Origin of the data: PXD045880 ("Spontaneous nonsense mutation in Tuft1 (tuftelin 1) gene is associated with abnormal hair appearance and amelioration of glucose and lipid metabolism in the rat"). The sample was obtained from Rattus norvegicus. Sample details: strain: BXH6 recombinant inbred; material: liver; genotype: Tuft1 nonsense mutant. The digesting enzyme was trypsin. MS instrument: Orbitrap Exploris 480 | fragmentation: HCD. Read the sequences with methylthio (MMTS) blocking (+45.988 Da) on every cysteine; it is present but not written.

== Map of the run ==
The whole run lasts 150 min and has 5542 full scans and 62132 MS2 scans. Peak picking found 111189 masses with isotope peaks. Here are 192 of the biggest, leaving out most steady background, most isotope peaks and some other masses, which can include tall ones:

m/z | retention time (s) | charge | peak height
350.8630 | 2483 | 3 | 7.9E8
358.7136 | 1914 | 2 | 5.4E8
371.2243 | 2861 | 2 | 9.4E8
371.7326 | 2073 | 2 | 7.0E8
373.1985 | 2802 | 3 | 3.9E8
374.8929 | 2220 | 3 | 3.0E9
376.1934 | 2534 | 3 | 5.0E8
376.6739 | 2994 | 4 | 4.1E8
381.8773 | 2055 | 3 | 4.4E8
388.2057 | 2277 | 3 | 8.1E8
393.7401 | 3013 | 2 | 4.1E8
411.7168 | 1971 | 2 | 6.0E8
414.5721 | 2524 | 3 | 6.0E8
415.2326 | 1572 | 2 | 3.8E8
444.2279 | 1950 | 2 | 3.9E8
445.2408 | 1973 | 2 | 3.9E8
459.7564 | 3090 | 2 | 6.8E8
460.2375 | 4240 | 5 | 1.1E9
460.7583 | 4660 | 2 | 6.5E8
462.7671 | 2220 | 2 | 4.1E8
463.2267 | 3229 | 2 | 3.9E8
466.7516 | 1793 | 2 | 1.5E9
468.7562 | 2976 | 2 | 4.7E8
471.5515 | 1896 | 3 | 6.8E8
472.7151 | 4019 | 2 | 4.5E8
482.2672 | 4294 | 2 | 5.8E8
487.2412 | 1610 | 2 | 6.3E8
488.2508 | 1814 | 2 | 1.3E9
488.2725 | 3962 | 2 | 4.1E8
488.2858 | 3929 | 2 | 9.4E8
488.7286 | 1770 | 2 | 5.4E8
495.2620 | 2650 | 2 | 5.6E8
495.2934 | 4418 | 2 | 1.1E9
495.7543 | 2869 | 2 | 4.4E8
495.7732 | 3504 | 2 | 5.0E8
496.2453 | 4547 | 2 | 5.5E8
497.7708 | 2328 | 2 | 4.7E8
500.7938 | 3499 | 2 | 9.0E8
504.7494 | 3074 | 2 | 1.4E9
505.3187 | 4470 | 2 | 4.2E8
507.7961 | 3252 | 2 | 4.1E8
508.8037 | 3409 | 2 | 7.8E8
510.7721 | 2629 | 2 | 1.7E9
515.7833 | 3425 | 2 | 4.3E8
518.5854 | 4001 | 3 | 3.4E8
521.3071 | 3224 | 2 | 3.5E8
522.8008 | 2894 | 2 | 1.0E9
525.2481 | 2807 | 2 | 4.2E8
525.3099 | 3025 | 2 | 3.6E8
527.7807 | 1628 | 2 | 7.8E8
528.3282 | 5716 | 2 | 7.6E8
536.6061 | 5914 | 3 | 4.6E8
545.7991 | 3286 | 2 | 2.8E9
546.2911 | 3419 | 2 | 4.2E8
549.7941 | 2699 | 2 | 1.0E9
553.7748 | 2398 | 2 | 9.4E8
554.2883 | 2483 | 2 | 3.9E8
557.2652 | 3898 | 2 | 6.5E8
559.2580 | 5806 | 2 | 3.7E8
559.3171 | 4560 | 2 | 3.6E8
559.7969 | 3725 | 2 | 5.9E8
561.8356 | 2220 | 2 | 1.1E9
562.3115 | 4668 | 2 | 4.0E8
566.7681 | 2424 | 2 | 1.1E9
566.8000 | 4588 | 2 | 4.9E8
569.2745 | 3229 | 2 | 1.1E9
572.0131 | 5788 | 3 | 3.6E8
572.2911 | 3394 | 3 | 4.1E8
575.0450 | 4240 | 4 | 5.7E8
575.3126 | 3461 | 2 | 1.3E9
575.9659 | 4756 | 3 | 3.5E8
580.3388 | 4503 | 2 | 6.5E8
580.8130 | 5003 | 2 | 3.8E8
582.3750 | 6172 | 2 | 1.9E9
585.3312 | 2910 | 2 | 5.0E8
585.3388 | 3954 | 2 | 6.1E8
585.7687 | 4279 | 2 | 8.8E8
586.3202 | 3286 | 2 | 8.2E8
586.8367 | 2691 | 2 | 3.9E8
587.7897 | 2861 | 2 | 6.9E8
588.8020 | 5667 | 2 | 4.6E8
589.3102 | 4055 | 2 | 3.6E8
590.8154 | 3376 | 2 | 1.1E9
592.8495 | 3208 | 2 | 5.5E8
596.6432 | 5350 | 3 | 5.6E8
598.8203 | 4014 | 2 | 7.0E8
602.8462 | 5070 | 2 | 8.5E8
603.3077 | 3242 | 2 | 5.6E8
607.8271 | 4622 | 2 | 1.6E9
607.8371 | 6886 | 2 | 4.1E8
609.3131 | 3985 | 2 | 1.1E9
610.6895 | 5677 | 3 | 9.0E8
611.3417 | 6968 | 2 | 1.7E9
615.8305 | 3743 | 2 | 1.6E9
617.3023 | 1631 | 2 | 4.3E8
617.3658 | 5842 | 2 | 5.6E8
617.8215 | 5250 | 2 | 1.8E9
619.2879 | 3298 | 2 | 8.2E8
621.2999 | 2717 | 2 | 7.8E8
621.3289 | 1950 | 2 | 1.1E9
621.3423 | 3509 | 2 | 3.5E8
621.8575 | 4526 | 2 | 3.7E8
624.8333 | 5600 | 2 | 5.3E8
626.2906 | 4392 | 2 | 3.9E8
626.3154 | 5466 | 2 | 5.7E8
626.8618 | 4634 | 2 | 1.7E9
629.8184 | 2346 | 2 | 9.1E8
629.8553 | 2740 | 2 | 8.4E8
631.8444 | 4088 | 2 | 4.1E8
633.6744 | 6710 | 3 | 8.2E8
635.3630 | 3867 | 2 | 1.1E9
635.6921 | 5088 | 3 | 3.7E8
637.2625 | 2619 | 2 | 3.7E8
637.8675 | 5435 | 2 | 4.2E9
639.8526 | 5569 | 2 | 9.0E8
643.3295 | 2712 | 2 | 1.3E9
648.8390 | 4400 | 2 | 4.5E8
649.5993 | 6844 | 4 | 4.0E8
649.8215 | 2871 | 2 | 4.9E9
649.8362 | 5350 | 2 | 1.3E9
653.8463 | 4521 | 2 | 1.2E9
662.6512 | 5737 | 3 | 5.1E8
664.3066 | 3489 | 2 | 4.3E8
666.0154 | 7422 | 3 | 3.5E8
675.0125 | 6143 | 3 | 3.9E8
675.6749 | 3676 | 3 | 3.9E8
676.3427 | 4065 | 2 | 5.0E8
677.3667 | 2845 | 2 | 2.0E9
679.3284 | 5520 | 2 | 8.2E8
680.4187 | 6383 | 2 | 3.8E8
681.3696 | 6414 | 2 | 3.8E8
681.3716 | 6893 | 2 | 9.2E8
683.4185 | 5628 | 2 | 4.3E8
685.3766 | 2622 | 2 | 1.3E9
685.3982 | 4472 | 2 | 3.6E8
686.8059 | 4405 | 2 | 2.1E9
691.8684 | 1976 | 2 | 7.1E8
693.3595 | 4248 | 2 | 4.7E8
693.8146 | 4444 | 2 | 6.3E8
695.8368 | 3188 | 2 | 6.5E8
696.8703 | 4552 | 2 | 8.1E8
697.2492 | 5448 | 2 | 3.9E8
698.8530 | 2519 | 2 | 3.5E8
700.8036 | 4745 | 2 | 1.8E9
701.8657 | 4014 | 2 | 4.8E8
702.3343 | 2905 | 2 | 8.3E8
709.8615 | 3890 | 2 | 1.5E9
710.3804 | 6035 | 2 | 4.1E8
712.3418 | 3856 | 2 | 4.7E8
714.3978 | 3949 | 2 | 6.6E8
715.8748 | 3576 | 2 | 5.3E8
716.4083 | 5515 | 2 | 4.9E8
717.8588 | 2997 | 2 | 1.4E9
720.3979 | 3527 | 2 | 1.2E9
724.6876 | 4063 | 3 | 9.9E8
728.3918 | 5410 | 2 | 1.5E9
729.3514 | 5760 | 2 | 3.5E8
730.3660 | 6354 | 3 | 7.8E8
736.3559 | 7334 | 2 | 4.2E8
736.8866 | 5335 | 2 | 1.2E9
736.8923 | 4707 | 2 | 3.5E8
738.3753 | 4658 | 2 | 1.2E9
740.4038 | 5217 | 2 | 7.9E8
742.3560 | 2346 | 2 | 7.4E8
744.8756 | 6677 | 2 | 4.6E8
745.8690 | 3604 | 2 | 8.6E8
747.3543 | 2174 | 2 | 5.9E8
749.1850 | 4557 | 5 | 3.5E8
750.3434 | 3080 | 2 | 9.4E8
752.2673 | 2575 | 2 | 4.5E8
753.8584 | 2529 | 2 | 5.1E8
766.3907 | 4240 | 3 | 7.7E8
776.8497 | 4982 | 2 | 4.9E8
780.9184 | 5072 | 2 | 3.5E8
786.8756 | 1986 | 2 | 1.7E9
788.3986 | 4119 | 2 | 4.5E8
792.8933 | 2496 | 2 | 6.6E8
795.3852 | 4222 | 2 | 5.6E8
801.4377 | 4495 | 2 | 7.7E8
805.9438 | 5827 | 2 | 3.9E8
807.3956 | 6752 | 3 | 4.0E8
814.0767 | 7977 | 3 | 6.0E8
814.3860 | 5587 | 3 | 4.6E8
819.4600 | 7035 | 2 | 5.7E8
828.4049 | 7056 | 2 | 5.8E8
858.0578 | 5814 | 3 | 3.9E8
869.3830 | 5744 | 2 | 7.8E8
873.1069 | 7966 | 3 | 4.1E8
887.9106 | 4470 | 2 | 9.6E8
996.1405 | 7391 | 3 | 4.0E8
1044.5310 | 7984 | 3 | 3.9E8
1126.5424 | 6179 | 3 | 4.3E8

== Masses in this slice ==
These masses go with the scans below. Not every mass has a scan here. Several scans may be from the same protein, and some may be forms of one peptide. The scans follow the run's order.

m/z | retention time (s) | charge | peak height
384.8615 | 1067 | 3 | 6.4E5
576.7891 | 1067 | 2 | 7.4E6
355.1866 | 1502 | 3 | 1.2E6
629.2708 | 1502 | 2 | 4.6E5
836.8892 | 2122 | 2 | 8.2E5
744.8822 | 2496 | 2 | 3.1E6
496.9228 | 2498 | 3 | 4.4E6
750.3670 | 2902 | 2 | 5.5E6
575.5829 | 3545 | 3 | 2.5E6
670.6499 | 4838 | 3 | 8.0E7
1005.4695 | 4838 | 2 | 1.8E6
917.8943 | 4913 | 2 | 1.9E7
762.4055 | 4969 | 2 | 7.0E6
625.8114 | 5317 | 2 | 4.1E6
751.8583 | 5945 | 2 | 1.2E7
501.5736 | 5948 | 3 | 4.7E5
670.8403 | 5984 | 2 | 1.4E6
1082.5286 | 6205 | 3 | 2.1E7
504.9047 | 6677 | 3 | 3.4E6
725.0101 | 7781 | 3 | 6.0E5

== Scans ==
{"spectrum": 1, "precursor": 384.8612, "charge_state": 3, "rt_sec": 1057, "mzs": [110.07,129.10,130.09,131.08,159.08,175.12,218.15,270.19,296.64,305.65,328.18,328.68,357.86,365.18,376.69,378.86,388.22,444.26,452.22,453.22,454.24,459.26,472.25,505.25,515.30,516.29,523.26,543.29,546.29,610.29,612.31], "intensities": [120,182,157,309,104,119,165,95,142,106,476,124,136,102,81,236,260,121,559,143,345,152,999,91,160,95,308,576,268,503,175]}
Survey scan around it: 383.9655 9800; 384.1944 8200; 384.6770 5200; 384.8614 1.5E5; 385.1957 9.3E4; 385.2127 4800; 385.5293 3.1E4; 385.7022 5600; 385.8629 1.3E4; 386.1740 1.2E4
Proposed sequence: RLDSASASM[+15.9949]AK (99%)
Protein: Long-chain specific acyl-CoA dehydrogenase, mitochondrial (Acadl, P15650)
Peak annotations: 129.10 is y1-H2O | 130.09 is y1-NH3 | 131.08 is internal-SA-CO | 159.08 is internal-SA | 218.15 is y2 | 270.19 is b2 | 296.64 is y6-H2O++ | 305.65 is y6++ | 365.18 is y3 | 378.86 is precursor-H2O+++ | 388.22 is y4-CH4SO | 444.26 is a4 | 452.22 is y4 | 454.24 is b4-H2O | 459.26 is y5-CH4SO | 472.25 is b4 | 505.25 is y5-H2O | 515.30 is a5 | 523.26 is y5 | 543.29 is b5 | 546.29 is y6-CH4SO | 610.29 is y6 | 612.31 is b6-H2O

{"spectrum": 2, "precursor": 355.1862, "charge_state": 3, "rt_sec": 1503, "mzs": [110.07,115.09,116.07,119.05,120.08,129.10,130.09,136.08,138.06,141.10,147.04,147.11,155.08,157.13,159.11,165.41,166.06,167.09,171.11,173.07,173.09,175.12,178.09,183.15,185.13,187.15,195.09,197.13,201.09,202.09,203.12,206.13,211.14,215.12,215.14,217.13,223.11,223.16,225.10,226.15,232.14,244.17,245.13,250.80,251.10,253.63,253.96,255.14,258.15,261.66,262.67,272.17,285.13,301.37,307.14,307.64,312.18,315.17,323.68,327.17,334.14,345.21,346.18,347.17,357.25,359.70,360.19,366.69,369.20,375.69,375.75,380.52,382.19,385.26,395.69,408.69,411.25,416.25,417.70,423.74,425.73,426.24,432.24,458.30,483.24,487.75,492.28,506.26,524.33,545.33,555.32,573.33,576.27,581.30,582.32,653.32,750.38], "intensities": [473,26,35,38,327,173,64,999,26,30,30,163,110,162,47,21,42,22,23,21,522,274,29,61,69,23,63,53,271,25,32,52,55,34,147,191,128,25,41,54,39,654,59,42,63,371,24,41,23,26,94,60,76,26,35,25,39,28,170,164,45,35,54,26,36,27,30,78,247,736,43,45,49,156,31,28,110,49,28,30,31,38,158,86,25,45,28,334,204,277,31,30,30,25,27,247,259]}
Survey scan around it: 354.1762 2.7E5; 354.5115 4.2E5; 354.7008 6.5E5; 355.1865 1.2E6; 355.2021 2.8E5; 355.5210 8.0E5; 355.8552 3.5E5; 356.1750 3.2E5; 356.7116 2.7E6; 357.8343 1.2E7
Proposed sequence: AELPFHGHR (99%)
Protein: Haloacid dehalogenase-like hydrolase domain-containing 5 (Hdhd5, A0A8I6A520)
Peak annotations: 110.07 is immonium H | 120.08 is immonium F | 167.09 is internal-HG-CO | 173.09 is a2 | 175.12 is y1 | 183.15 is internal-LP-CO | 195.09 is internal-HG | 201.09 is b2 | 211.14 is internal-LP | 217.13 is internal-PF-CO | 245.13 is internal-PF | 250.80 is y6+++ | 253.63 is y4++ | 285.13 is internal-FH | 312.18 is y2 | 327.17 is y5++ | 369.20 is y3 | 375.69 is y6++ | 382.19 is internal-PFH | 432.24 is y7++ | 487.75 is y8-H2O++ | 506.26 is y4 | 653.32 is y5 | 750.38 is y6

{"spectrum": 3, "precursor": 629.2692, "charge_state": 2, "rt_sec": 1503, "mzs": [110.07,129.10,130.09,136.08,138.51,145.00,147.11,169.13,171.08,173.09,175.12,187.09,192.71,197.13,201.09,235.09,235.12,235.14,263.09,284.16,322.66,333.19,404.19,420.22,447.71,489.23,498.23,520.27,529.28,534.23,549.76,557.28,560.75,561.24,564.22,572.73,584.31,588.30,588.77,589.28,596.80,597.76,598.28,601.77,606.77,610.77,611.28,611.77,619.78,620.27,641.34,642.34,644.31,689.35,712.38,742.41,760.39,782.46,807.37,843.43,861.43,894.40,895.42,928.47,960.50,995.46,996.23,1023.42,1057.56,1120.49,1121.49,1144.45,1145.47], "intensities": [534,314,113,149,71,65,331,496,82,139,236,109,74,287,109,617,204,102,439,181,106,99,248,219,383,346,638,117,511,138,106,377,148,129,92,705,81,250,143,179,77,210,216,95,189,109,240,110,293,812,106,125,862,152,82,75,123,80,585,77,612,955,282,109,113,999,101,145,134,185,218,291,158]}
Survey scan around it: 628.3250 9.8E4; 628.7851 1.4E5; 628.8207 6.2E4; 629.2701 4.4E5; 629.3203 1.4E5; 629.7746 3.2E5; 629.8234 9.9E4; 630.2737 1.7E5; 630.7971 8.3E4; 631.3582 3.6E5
Proposed sequence: LCTSYSHSSAR (99%)
Protein: Golgi SNAP receptor complex member 1 (Gosr1, Q62931)
Peak annotations: 110.07 is immonium H | 136.08 is immonium Y | 175.12 is y1 | 235.09 is a2 | 263.09 is b2 | 322.66 is y6++ | 333.19 is y3 | 404.19 is y7++ | 420.22 is y4 | 447.71 is y8++ | 489.23 is y9-H2O++ | 498.23 is y9++ | 557.28 is y5 | 564.22 is y10-NH3++ | 572.73 is y10++ | 620.27 is precursor-H2O++ | 644.31 is y6 | 807.37 is y7 | 894.40 is y8 | 995.46 is y9 | 1144.45 is y10

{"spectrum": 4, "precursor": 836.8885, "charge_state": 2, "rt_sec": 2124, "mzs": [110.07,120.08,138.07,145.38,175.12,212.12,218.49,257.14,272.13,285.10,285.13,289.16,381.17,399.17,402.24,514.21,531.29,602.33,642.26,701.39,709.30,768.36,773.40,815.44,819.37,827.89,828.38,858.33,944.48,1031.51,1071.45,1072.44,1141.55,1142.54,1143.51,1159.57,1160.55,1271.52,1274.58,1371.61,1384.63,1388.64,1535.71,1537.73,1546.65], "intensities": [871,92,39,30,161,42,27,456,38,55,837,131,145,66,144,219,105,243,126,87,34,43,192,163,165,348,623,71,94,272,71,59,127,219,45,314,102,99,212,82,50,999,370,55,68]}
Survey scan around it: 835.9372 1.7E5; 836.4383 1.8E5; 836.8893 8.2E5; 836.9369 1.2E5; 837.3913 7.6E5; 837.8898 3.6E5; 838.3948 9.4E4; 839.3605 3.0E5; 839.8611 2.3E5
Proposed sequence: HFNDQSENVAEINR (99%)
Protein: Peroxisomal ATPase PEX1 (Pex1, D3ZZB2)
Peak annotations: 110.07 is immonium H | 120.08 is immonium F | 175.12 is y1 | 257.14 is a2 | 272.13 is y2-NH3 | 285.13 is b2 | 289.16 is y2 | 381.17 is b3-H2O | 399.17 is b3 | 402.24 is y3 | 514.21 is b4 | 531.29 is y4 | 602.33 is y5 | 642.26 is b5 | 701.39 is y6 | 768.36 is y13++ | 815.44 is y7 | 827.89 is precursor-H2O++ | 828.38 is precursor-NH3++ | 858.33 is b7 | 944.48 is y8 | 1031.51 is y9 | 1071.45 is b9 | 1141.55 is y10-H2O | 1142.54 is y10-NH3 | 1159.57 is y10 | 1271.52 is b11 | 1274.58 is y11 | 1371.61 is y12-NH3 | 1384.63 is b12 | 1388.64 is y12 | 1535.71 is y13

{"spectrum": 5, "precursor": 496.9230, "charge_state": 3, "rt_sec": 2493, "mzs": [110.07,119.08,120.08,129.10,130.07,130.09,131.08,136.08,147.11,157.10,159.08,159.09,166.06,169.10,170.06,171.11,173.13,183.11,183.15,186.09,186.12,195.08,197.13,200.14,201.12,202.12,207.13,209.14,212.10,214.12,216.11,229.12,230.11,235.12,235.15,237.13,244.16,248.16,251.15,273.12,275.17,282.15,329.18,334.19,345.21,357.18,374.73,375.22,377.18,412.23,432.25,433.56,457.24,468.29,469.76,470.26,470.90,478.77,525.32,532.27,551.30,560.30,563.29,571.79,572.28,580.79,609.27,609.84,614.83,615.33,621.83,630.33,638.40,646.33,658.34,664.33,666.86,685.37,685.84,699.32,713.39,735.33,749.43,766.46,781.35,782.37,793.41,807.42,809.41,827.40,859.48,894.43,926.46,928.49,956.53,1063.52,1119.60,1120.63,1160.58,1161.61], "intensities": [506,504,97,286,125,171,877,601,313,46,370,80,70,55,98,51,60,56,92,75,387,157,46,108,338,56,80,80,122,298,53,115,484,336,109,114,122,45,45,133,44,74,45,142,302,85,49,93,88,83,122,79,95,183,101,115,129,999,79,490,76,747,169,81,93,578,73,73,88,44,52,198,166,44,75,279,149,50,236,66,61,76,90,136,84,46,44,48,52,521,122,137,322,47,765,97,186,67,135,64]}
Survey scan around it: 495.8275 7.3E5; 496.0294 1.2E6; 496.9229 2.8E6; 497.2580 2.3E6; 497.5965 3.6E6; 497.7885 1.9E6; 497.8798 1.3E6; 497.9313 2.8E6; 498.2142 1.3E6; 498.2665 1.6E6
Proposed sequence: TQVPHVYTMSPTK (99%)
Protein: Ig gamma-1 chain C region (P20759)
Peak annotations: 110.07 is immonium H | 129.10 is y1-H2O | 130.09 is y1-NH3 | 136.08 is immonium Y | 147.11 is y1 | 202.12 is a2 | 212.10 is b2-H2O | 230.11 is b2 | 248.16 is y2 | 282.15 is b5++ | 329.18 is b3 | 334.19 is internal-VPH | 345.21 is y3 | 432.25 is y4 | 532.27 is y9++ | 563.29 is b5 | 571.79 is y10-H2O++ | 572.28 is y10-NH3++ | 580.79 is y10++ | 630.33 is y11++ | 646.33 is y6-H2O | 664.33 is y6 | 685.84 is y12-NH3++ | 807.42 is b7-H2O | 827.40 is y7 | 926.46 is b8 | 1063.52 is y9 | 1160.58 is y10

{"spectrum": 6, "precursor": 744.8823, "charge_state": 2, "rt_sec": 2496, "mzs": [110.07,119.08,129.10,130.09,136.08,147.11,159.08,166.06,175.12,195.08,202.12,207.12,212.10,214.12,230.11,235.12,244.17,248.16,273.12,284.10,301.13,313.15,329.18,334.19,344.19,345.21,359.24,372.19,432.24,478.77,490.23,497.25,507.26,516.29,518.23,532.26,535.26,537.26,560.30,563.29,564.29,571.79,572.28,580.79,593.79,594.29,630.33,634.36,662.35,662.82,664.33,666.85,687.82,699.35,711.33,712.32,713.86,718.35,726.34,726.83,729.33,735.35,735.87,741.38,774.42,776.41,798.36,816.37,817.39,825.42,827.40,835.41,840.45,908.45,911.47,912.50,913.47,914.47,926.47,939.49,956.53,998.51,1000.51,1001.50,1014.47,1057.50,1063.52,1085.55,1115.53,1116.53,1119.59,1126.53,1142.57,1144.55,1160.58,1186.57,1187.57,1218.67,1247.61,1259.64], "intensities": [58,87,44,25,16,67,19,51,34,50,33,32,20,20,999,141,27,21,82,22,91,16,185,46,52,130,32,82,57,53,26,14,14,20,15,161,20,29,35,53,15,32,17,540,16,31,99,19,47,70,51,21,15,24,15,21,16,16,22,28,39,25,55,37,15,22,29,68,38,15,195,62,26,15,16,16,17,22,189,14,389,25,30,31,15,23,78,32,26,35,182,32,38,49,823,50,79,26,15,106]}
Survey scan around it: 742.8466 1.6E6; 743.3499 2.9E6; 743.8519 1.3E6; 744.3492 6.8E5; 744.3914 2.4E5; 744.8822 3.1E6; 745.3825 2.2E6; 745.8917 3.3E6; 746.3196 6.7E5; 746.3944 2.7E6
The same neutral mass as scan 5, in a different charge state and at about the same time. Shared peaks include that scan's y4, y6, y7, y9, y9++, y10, y10++ and y11++.
Proposed sequence: TQVPHVYTMSPTK (99%)
Protein: Ig gamma-1 chain C region (P20759)
Peak annotations: 110.07 is immonium H | 129.10 is y1-H2O | 130.09 is y1-NH3 | 136.08 is immonium Y | 147.11 is y1 | 202.12 is a2 | 207.12 is internal-PH-CO | 212.10 is b2-H2O | 230.11 is b2 | 235.12 is internal-PH | 248.16 is y2 | 329.18 is b3 | 334.19 is internal-VPH | 345.21 is y3 | 432.24 is y4 | 497.25 is internal-PHVY | 532.26 is y9++ | 563.29 is b5 | 571.79 is y10-H2O++ | 572.28 is y10-NH3++ | 580.79 is y10++ | 630.33 is y11++ | 662.82 is b12-H2O++ | 664.33 is y6 | 735.87 is precursor-H2O++ | 825.42 is b7 | 827.40 is y7 | 908.45 is b8-H2O | 926.47 is b8 | 1057.50 is b9 | 1063.52 is y9 | 1126.53 is b10-H2O | 1142.57 is y10-H2O | 1144.55 is b10 | 1160.58 is y10 | 1259.64 is y11

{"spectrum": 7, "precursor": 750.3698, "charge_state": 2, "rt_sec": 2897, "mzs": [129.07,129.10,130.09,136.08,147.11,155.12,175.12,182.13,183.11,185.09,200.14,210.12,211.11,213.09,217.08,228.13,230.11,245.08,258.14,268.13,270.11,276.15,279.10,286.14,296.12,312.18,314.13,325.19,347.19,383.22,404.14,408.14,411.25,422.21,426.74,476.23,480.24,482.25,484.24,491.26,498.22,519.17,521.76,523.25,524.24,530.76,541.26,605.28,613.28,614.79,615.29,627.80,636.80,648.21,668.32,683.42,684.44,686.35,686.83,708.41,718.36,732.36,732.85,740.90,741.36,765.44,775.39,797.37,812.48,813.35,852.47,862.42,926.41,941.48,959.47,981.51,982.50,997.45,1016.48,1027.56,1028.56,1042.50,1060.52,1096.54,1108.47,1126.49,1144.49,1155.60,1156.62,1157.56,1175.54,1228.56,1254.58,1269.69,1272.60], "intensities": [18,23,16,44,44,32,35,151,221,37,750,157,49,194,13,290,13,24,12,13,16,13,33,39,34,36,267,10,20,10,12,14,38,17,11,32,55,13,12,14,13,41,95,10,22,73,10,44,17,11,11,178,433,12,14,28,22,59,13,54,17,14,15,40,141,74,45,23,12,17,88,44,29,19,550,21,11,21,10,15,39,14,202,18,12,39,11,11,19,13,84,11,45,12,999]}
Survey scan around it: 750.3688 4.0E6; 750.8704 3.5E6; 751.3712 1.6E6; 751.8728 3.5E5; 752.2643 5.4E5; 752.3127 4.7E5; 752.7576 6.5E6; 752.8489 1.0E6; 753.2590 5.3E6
Proposed sequence: QVPDTPSGLEEAEK (99%)
Protein: Low affinity immunoglobulin gamma Fc region receptor II (Fcgr2, Q63203)
Peak annotations: 129.10 is y1-H2O | 130.09 is y1-NH3 | 147.11 is y1 | 185.09 is internal-PS | 200.14 is a2 | 210.12 is b2-H2O | 211.11 is b2-NH3 | 213.09 is internal-PD | 217.08 is internal-DT | 228.13 is b2 | 258.14 is y2-H2O | 268.13 is internal-TPS-H2O | 276.15 is y2 | 286.14 is internal-TPS | 296.12 is internal-PDT-H2O | 314.13 is internal-PDT | 325.19 is b3 | 347.19 is y3 | 422.21 is b4-H2O | 476.23 is y4 | 480.24 is y9++ | 484.24 is internal-PSGLE | 498.22 is internal-PDTPS | 521.76 is y10-H2O++ | 523.25 is b5-H2O | 524.24 is b5-NH3 | 530.76 is y10++ | 541.26 is b5 | 605.28 is y5 | 613.28 is internal-PSGLEE | 627.80 is y12-H2O++ | 636.80 is y12++ | 718.36 is y6 | 741.36 is precursor-H2O++ | 775.39 is y7 | 862.42 is y8 | 959.47 is y9 | 1042.50 is y10-H2O | 1060.52 is y10 | 1175.54 is y11 | 1254.58 is y12-H2O | 1272.60 is y12

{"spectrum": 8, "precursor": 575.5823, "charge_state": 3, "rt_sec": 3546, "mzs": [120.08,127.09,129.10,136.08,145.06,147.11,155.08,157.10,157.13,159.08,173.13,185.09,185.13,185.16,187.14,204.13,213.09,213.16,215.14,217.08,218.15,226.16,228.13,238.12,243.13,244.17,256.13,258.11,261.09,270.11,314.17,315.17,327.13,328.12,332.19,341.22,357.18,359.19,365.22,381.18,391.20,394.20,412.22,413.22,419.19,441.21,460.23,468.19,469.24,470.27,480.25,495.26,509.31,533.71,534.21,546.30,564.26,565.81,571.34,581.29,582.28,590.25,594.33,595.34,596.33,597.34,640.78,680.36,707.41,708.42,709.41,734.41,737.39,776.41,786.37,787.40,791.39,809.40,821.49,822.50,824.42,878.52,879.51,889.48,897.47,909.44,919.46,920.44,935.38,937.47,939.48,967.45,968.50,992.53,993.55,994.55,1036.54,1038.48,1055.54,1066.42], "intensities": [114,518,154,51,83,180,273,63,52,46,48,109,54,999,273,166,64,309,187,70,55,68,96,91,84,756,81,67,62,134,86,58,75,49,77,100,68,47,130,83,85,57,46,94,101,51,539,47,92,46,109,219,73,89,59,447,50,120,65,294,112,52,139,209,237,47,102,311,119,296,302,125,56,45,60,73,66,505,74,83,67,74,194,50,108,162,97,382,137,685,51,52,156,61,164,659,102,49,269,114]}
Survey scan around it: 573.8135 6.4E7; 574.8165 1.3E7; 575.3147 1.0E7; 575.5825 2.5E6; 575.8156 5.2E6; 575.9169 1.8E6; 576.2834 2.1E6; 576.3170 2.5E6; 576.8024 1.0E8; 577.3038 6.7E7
Proposed sequence: EDTVTLMCEGTHNTK (90%)
Protein: Low affinity immunoglobulin gamma Fc region receptor II (Fcgr2, Q63203)
Peak annotations: 129.10 is y1-H2O | 147.11 is y1 | 217.08 is a2 | 328.12 is b3-H2O | 468.19 is y8++ | 533.71 is y9++ | 590.25 is y10++ | 640.78 is y11++ | 786.37 is y7 | 935.38 is y8 | 1066.42 is y9

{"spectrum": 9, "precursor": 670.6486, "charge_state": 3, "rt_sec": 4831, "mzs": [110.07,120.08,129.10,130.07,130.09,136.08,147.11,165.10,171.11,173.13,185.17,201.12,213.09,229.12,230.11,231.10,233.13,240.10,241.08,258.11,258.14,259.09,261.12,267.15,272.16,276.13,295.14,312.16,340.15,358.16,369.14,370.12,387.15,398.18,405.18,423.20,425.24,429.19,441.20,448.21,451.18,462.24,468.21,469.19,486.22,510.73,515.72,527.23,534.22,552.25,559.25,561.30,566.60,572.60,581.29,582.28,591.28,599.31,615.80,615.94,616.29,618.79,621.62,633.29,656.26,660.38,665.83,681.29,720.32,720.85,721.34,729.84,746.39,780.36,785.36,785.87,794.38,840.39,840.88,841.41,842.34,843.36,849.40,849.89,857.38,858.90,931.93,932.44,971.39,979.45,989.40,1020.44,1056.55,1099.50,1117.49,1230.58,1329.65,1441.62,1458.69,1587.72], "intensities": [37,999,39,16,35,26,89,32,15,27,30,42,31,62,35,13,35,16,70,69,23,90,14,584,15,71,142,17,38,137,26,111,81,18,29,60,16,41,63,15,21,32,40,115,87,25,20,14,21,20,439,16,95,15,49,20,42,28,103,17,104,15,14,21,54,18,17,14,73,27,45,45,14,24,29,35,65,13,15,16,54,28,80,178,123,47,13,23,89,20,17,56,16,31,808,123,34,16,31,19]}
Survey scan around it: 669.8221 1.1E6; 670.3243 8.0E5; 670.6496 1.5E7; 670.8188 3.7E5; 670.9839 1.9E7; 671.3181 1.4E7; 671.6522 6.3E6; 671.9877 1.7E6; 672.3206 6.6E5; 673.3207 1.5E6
Proposed sequence: FFQEEVIPYHEEWEK (99%)
Protein: Long-chain specific acyl-CoA dehydrogenase, mitochondrial (Acadl, P15650)
Peak annotations: 110.07 is immonium H | 120.08 is immonium F | 129.10 is y1-H2O | 130.07 is y2-NH3++ | 130.09 is y1-NH3 | 136.08 is immonium Y | 147.11 is y1 | 201.12 is internal-EV-CO | 229.12 is internal-EV | 230.11 is internal-QE-CO | 231.10 is internal-EE-CO | 233.13 is internal-PY-CO | 240.10 is internal-QE-H2O | 241.08 is internal-EE-H2O | 258.11 is internal-QE | 258.14 is y2-H2O | 259.09 is internal-EE | 261.12 is internal-PY | 267.15 is a2 | 295.14 is b2 | 340.15 is internal-EEV-H2O | 358.16 is internal-EEV | 369.14 is internal-QEE-H2O | 387.15 is internal-QEE | 398.18 is internal-PYH | 423.20 is b3 | 429.19 is y6++ | 462.24 is y3 | 486.22 is internal-QEEV | 510.73 is y7++ | 527.23 is internal-PYHE | 534.22 is internal-FQEE | 552.25 is b4 | 559.25 is y8++ | 572.60 is y13+++ | 591.28 is y4 | 615.80 is y9++ | 616.29 is y9++ isotope | 621.62 is y14+++ | 681.29 is b5 | 720.32 is y5 | 720.85 is y11-H2O++ | 721.34 is y11-NH3++ | 729.84 is y11++ | 780.36 is b6 | 785.36 is y12-H2O++ | 785.87 is y12-H2O++ isotope | 794.38 is y12++ | 849.40 is y13-H2O++ | 849.89 is y13-NH3++ | 857.38 is y6 | 858.90 is b13-H2O++ | 931.93 is y14++ | 1020.44 is y7 | 1099.50 is y8-H2O | 1117.49 is y8 | 1230.58 is y9 | 1329.65 is y10 | 1458.69 is y11 | 1587.72 is y12

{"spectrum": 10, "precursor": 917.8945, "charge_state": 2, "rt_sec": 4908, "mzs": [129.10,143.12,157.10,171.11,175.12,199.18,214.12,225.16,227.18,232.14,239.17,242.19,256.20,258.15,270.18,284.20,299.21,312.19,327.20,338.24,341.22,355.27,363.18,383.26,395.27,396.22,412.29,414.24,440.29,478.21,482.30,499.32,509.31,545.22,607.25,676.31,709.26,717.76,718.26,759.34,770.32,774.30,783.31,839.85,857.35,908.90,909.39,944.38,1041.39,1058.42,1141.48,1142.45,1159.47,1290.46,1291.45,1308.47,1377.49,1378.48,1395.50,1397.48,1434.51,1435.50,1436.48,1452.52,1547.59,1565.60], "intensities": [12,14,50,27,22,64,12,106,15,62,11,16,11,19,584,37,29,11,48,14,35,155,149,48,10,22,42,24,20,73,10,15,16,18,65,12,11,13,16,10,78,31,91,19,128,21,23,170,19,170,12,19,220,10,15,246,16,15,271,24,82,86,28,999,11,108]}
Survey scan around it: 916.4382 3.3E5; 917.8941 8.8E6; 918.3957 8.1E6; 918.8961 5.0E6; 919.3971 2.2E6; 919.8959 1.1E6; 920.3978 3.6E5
Proposed sequence: VGLIGSCTNSSYEDMGR (99%)
Protein: Aconitate hydratase, mitochondrial (Aco2, Q9ER34)
Peak annotations: 129.10 is a2 | 143.12 is internal-GL-CO | 157.10 is b2 | 171.11 is internal-GL | 175.12 is y1 | 199.18 is internal-LI-CO | 227.18 is internal-LI | 232.14 is y2 | 242.19 is a3 | 258.15 is internal-IGS | 270.18 is b3 | 284.20 is internal-GLI | 341.22 is internal-GLIG | 355.27 is a4 | 363.18 is y3 | 383.26 is b4 | 412.29 is a5 | 440.29 is b5 | 478.21 is y4 | 509.31 is b6-H2O | 607.25 is y5 | 676.31 is b7 | 717.76 is y13-H2O++ | 718.26 is y13-NH3++ | 770.32 is y6 | 774.30 is y14-H2O++ | 783.31 is y14++ | 839.85 is y15++ | 857.35 is y7 | 909.39 is precursor-NH3++ | 944.38 is y8 | 1041.39 is y9-NH3 | 1058.42 is y9 | 1142.45 is y10-NH3 | 1159.47 is y10 | 1290.46 is y11-H2O | 1308.47 is y11 | 1377.49 is y12-H2O | 1378.48 is y12-NH3 | 1395.50 is y12 | 1434.51 is y13-H2O | 1435.50 is y13-NH3 | 1452.52 is y13 | 1547.59 is y14-H2O | 1565.60 is y14

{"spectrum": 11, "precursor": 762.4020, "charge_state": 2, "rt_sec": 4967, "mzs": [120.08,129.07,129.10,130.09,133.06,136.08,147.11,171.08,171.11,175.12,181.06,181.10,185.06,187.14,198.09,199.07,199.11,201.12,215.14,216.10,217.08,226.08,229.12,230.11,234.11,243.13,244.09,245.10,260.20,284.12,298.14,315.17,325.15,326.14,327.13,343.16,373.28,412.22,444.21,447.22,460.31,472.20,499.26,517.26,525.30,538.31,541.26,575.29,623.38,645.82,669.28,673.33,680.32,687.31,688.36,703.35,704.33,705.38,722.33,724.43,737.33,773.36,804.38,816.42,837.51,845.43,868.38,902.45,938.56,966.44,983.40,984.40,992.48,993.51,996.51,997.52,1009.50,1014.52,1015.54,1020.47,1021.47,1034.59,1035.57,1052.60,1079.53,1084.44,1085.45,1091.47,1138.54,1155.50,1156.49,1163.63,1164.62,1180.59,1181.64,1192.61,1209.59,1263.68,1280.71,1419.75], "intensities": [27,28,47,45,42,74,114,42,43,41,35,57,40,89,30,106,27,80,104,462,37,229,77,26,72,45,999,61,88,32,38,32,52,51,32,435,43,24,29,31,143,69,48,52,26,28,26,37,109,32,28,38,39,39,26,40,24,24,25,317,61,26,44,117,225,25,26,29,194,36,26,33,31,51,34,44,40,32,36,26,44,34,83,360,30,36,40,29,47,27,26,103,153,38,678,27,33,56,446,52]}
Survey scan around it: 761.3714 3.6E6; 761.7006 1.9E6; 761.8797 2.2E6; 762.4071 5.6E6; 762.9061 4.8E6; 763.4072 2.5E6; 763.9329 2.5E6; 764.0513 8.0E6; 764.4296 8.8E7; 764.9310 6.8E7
Proposed sequence: NEVENTITYSLLK (99%)
Protein: Low affinity immunoglobulin gamma Fc region receptor II (Fcgr2, Q63203)
Peak annotations: 129.10 is y1-H2O | 130.09 is y1-NH3 | 136.08 is immonium Y | 147.11 is y1 | 187.14 is internal-TI-CO | 201.12 is internal-SL | 215.14 is internal-TI | 216.10 is a2 | 226.08 is b2-H2O | 229.12 is internal-EV | 244.09 is b2 | 260.20 is y2 | 315.17 is a3 | 325.15 is b3-H2O | 326.14 is b3-NH3 | 343.16 is b3 | 373.28 is y3 | 460.31 is y4 | 472.20 is b4 | 623.38 is y5 | 669.28 is b6-H2O | 705.38 is y12++ | 724.43 is y6 | 837.51 is y7 | 938.56 is y8 | 1034.59 is y9-H2O | 1035.57 is y9-NH3 | 1052.60 is y9 | 1163.63 is y10-H2O | 1164.62 is y10-NH3 | 1181.64 is y10 | 1263.68 is y11-NH3 | 1280.71 is y11
Another precursor seems to contribute: ELAAEDEQVFLMK (2+), giving 243.13 is b2 | 538.31 is y4 | 1009.50 is y8 | 1138.54 is y9 | 1209.59 is y10

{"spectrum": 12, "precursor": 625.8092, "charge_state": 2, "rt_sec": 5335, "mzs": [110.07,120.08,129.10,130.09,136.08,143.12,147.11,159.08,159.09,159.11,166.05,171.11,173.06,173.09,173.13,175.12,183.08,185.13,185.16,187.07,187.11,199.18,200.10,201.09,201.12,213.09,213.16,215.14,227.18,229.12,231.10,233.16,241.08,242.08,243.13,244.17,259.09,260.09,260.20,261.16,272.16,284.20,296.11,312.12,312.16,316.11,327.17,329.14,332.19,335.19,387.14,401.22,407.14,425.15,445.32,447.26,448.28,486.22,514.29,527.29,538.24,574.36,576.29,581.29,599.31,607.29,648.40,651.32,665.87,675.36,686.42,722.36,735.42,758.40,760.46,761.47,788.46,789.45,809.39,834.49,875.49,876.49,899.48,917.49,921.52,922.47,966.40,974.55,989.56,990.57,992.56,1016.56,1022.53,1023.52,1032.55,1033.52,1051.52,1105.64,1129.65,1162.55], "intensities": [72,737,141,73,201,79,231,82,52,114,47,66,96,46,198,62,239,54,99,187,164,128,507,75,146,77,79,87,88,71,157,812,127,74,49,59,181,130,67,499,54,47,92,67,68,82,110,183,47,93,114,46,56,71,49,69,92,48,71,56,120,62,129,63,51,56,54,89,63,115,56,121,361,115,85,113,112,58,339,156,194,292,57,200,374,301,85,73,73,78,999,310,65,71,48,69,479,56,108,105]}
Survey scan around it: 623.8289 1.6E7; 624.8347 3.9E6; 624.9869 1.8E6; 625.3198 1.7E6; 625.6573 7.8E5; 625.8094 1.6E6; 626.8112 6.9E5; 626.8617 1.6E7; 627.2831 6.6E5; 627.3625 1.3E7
Proposed sequence: AQELSALLECK (99%)
Protein: Haloacid dehalogenase-like hydrolase domain-containing 5 (Hdhd5, A0A8I6A520)
Peak annotations: 129.10 is y1-H2O | 130.09 is y1-NH3 | 147.11 is y1 | 183.08 is b2-NH3 | 200.10 is b2 | 272.16 is internal-LSA | 296.11 is y2 | 312.12 is b3-NH3 | 329.14 is b3 | 407.14 is y3-H2O | 425.15 is y3 | 538.24 is y4 | 651.32 is y5 | 722.36 is y6 | 809.39 is y7 | 922.47 is y8 | 1033.52 is y9-H2O | 1051.52 is y9 | 1162.55 is y10-NH3

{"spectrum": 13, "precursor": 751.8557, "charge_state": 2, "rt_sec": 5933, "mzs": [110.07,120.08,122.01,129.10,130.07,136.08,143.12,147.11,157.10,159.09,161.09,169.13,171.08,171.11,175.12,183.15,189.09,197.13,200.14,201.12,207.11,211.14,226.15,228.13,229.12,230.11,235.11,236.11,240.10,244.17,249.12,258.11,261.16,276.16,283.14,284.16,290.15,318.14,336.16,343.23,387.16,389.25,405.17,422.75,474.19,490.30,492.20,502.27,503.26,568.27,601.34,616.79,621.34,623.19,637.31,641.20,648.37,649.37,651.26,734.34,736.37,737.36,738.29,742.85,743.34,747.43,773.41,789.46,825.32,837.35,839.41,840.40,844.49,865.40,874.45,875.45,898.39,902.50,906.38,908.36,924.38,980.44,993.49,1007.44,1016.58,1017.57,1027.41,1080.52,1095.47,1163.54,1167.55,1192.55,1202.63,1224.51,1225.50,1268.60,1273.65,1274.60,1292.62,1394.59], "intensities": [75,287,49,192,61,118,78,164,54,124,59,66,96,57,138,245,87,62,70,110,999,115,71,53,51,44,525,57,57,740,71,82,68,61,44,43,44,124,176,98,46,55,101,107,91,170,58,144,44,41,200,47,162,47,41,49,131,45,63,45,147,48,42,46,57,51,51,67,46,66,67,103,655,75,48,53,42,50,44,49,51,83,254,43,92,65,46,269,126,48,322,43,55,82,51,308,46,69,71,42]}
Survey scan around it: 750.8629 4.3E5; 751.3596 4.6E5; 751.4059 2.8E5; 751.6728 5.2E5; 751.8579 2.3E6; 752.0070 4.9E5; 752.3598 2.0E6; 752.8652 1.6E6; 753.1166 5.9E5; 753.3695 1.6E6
Proposed sequence: SFTSSCPVSAFVPK (99%)
Protein: Oxaloacetate tautomerase FAHD1, mitochondrial (Fahd1, Q6AYQ8)
Peak annotations: 120.08 is immonium F | 129.10 is y1-H2O | 147.11 is y1 | 161.09 is internal-TS-CO | 169.13 is internal-PV-CO | 171.08 is internal-TS-H2O | 189.09 is internal-TS | 197.13 is internal-PV | 207.11 is a2 | 226.15 is y2-H2O | 235.11 is b2 | 244.17 is y2 | 249.12 is internal-FT | 284.16 is internal-PVS | 318.14 is b3-H2O | 336.16 is b3 | 343.23 is y3 | 422.75 is y8++ | 490.30 is y4 | 502.27 is internal-PVSAF | 601.34 is internal-PVSAFV | 641.20 is b6-H2O | 648.37 is y6 | 742.85 is precursor-H2O++ | 743.34 is precursor-NH3++ | 844.49 is y8 | 993.49 is y9 | 1080.52 is y10 | 1167.55 is y11 | 1268.60 is y12

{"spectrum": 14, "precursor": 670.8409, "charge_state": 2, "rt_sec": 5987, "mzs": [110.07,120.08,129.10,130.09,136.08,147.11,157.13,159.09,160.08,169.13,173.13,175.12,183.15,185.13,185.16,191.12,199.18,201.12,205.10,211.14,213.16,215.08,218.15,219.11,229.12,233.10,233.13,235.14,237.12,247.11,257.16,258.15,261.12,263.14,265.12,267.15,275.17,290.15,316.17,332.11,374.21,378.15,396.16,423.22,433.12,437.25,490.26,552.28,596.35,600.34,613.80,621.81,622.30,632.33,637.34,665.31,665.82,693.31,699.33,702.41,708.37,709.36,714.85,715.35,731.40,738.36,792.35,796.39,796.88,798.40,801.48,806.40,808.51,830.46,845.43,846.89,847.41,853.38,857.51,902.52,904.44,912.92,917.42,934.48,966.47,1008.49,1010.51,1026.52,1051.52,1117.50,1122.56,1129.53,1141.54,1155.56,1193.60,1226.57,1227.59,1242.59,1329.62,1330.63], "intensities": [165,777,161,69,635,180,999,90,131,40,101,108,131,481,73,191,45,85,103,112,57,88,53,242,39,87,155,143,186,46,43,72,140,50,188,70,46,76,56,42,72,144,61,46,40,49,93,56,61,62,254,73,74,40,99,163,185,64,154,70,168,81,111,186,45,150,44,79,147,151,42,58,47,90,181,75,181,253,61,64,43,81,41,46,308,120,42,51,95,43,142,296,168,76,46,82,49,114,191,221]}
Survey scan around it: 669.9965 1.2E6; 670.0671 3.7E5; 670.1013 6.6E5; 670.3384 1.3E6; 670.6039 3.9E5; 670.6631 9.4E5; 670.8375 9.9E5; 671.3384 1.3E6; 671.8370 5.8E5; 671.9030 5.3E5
Proposed sequence: FAACTVEEILAK (90%)
Protein: Tankyrase 1 binding protein 1 (Tnks1bp1, D3ZF26)
Peak annotations: 120.08 is immonium F | 129.10 is y1-H2O | 130.09 is y1-NH3 | 147.11 is y1 | 191.12 is a2 | 201.12 is y2-NH3 | 218.15 is y2 | 219.11 is b2 | 290.15 is b3 | 702.41 is y6 | 902.52 is y8 | 1051.52 is y9 | 1122.56 is y10 | 1193.60 is y11
Another precursor seems to contribute: LPYLDWDYVR (2+), giving 175.12 is y1 | 211.14 is b2 | 374.21 is b3 | 437.25 is y3 | 738.36 is y5 | 853.38 is y6 | 966.47 is y7 | 1129.53 is y8

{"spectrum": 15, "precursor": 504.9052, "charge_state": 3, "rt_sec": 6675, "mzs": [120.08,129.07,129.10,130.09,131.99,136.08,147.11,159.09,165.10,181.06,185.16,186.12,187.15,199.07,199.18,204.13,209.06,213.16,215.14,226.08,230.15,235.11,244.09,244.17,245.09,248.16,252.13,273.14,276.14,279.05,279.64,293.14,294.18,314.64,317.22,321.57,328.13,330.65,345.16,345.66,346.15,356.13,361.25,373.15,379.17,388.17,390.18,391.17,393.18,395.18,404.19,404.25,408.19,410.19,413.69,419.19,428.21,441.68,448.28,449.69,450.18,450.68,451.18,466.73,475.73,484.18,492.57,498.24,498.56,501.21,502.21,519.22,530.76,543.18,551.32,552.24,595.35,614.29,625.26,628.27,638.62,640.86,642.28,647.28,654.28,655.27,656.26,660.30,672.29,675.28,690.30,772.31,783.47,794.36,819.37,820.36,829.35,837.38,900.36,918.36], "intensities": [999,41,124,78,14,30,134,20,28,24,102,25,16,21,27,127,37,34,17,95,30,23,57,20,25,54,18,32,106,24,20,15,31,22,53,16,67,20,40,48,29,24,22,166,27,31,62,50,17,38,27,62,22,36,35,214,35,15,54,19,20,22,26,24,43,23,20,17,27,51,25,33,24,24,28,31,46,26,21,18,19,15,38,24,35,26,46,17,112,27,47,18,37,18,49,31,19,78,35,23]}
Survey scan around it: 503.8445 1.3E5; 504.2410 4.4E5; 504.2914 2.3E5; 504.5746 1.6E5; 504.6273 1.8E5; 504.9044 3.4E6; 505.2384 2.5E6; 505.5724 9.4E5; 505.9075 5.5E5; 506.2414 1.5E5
Proposed sequence: KGM[+15.9949]ETIMDDEVTK (90%); or KGMETIM[+15.9949]DDEVTK (5%)
The fragments leave the site open.
Protein: 1-acylglycerol-3-phosphate O-acyltransferase 6 (Lysophosphatidic acid acyltransferase, zeta) (Gpat4, Q0ZFS7)
Peak annotations, assuming the first: 129.10 is y1-H2O | 130.09 is y1-NH3 | 147.11 is y1 | 186.12 is b2 | 230.15 is y2-H2O | 248.16 is y2 | 345.16 is y6-NH3++ | 395.18 is b7-H2O++ | 404.19 is b7++ | 419.19 is y7++ | 466.73 is y8-H2O++ | 475.73 is y8++ | 519.22 is b9++ | 655.27 is y11-H2O++ | 675.28 is b12-NH3++ | 819.37 is y7-H2O | 837.38 is y7

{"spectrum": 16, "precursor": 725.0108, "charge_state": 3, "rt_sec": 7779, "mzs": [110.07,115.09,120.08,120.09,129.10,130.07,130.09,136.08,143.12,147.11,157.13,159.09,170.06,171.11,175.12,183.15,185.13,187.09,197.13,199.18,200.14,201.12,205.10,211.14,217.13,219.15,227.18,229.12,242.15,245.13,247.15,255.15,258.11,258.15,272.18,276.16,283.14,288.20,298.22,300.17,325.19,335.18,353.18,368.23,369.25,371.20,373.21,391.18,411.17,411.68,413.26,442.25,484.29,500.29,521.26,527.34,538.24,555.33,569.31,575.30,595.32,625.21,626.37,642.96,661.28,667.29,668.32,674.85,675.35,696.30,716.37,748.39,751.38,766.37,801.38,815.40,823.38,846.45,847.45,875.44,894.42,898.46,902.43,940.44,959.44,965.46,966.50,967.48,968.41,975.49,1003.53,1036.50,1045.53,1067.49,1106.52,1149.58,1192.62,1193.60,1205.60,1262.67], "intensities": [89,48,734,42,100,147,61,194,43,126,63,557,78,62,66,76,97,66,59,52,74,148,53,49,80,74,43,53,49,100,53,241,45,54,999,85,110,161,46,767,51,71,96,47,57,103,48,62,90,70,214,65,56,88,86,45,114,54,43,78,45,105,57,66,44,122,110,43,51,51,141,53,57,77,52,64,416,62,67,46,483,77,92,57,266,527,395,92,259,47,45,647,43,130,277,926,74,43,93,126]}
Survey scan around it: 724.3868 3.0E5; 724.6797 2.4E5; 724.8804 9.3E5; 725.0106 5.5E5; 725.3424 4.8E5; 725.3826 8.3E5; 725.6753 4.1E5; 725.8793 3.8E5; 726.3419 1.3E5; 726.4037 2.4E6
Proposed sequence: ADHGDEVPFVFGSFFWGMK (90%)
Protein: Carboxylic ester hydrolase (Ces2g, A6IYL4)
Peak annotations: 110.07 is immonium H | 120.08 is immonium F | 129.10 is y1-H2O | 130.09 is y1-NH3 | 147.11 is y1 | 159.09 is immonium W | 335.18 is y3 | 411.17 is b8++ | 521.26 is y4 | 538.24 is internal-FFWG | 625.21 is b6 | 668.32 is y5 | 766.37 is y13-NH3++ | 815.40 is y6 | 902.43 is y7 | 959.44 is y8 | 968.41 is b9 | 1067.49 is b10 | 1106.52 is y9 | 1205.60 is y10
Another precursor seems to contribute: WLLAAAGVEFDEK (2+), giving 276.16 is y2 | 300.17 is b2 | 391.18 is y3 | 413.26 is b3 | 484.29 is b4 | 555.33 is b5 | 626.37 is b6 | 823.38 is y7 | 894.42 is y8 | 965.46 is y9 | 1036.50 is y10 | 1149.58 is y11 | 1262.67 is y12

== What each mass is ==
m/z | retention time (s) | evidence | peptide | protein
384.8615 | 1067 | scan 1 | RLDSASASM[+15.9949]AK | Acadl
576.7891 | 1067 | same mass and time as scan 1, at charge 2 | RLDSASASM[+15.9949]AK | Acadl
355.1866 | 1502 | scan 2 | AELPFHGHR | Hdhd5
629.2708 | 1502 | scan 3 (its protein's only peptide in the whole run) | LCTSYSHSSAR | Gosr1 (rests on one peptide)
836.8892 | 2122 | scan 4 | HFNDQSENVAEINR | Pex1
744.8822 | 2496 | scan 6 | TQVPHVYTMSPTK | Ig gamma-1 chain C region (P20759)
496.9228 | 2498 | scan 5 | TQVPHVYTMSPTK | Ig gamma-1 chain C region (P20759)
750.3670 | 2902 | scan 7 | QVPDTPSGLEEAEK | Fcgr2
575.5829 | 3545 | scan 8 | EDTVTLMCEGTHNTK | Fcgr2
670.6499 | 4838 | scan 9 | FFQEEVIPYHEEWEK | Acadl
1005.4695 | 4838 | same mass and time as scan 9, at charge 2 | FFQEEVIPYHEEWEK | Acadl
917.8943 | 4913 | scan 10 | VGLIGSCTNSSYEDMGR | Aco2
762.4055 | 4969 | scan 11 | NEVENTITYSLLK | Fcgr2
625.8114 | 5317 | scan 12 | AQELSALLECK | Hdhd5
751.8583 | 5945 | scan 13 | SFTSSCPVSAFVPK | Fahd1
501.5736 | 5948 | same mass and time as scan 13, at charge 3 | SFTSSCPVSAFVPK | Fahd1
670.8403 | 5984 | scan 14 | FAACTVEEILAK | Tnks1bp1
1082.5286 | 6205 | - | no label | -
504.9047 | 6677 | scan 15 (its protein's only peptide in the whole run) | KGM[+15.9949]ETIMDDEVTK (site uncertain) | Gpat4 (rests on one peptide)
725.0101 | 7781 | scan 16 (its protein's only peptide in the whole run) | ADHGDEVPFVFGSFFWGMK | Ces2g (rests on one peptide)

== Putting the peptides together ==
- Scans 1 and 9: 2 peptides of Long-chain specific acyl-CoA dehydrogenase, mitochondrial (Acadl, P15650). These scans cover residues 67-81 and 359-369 of its 430 residues.
- Scans 2 and 12: 2 peptides of Haloacid dehalogenase-like hydrolase domain-containing 5 (Hdhd5, A0A8I6A520). These scans cover residues 100-110 and 379-387 of its 419 residues.
- Scans 7, 8 and 11: 3 peptides of Low affinity immunoglobulin gamma Fc region receptor II (Fcgr2, Q63203). These scans cover residues 52-66 and 242-268 of its 285 residues.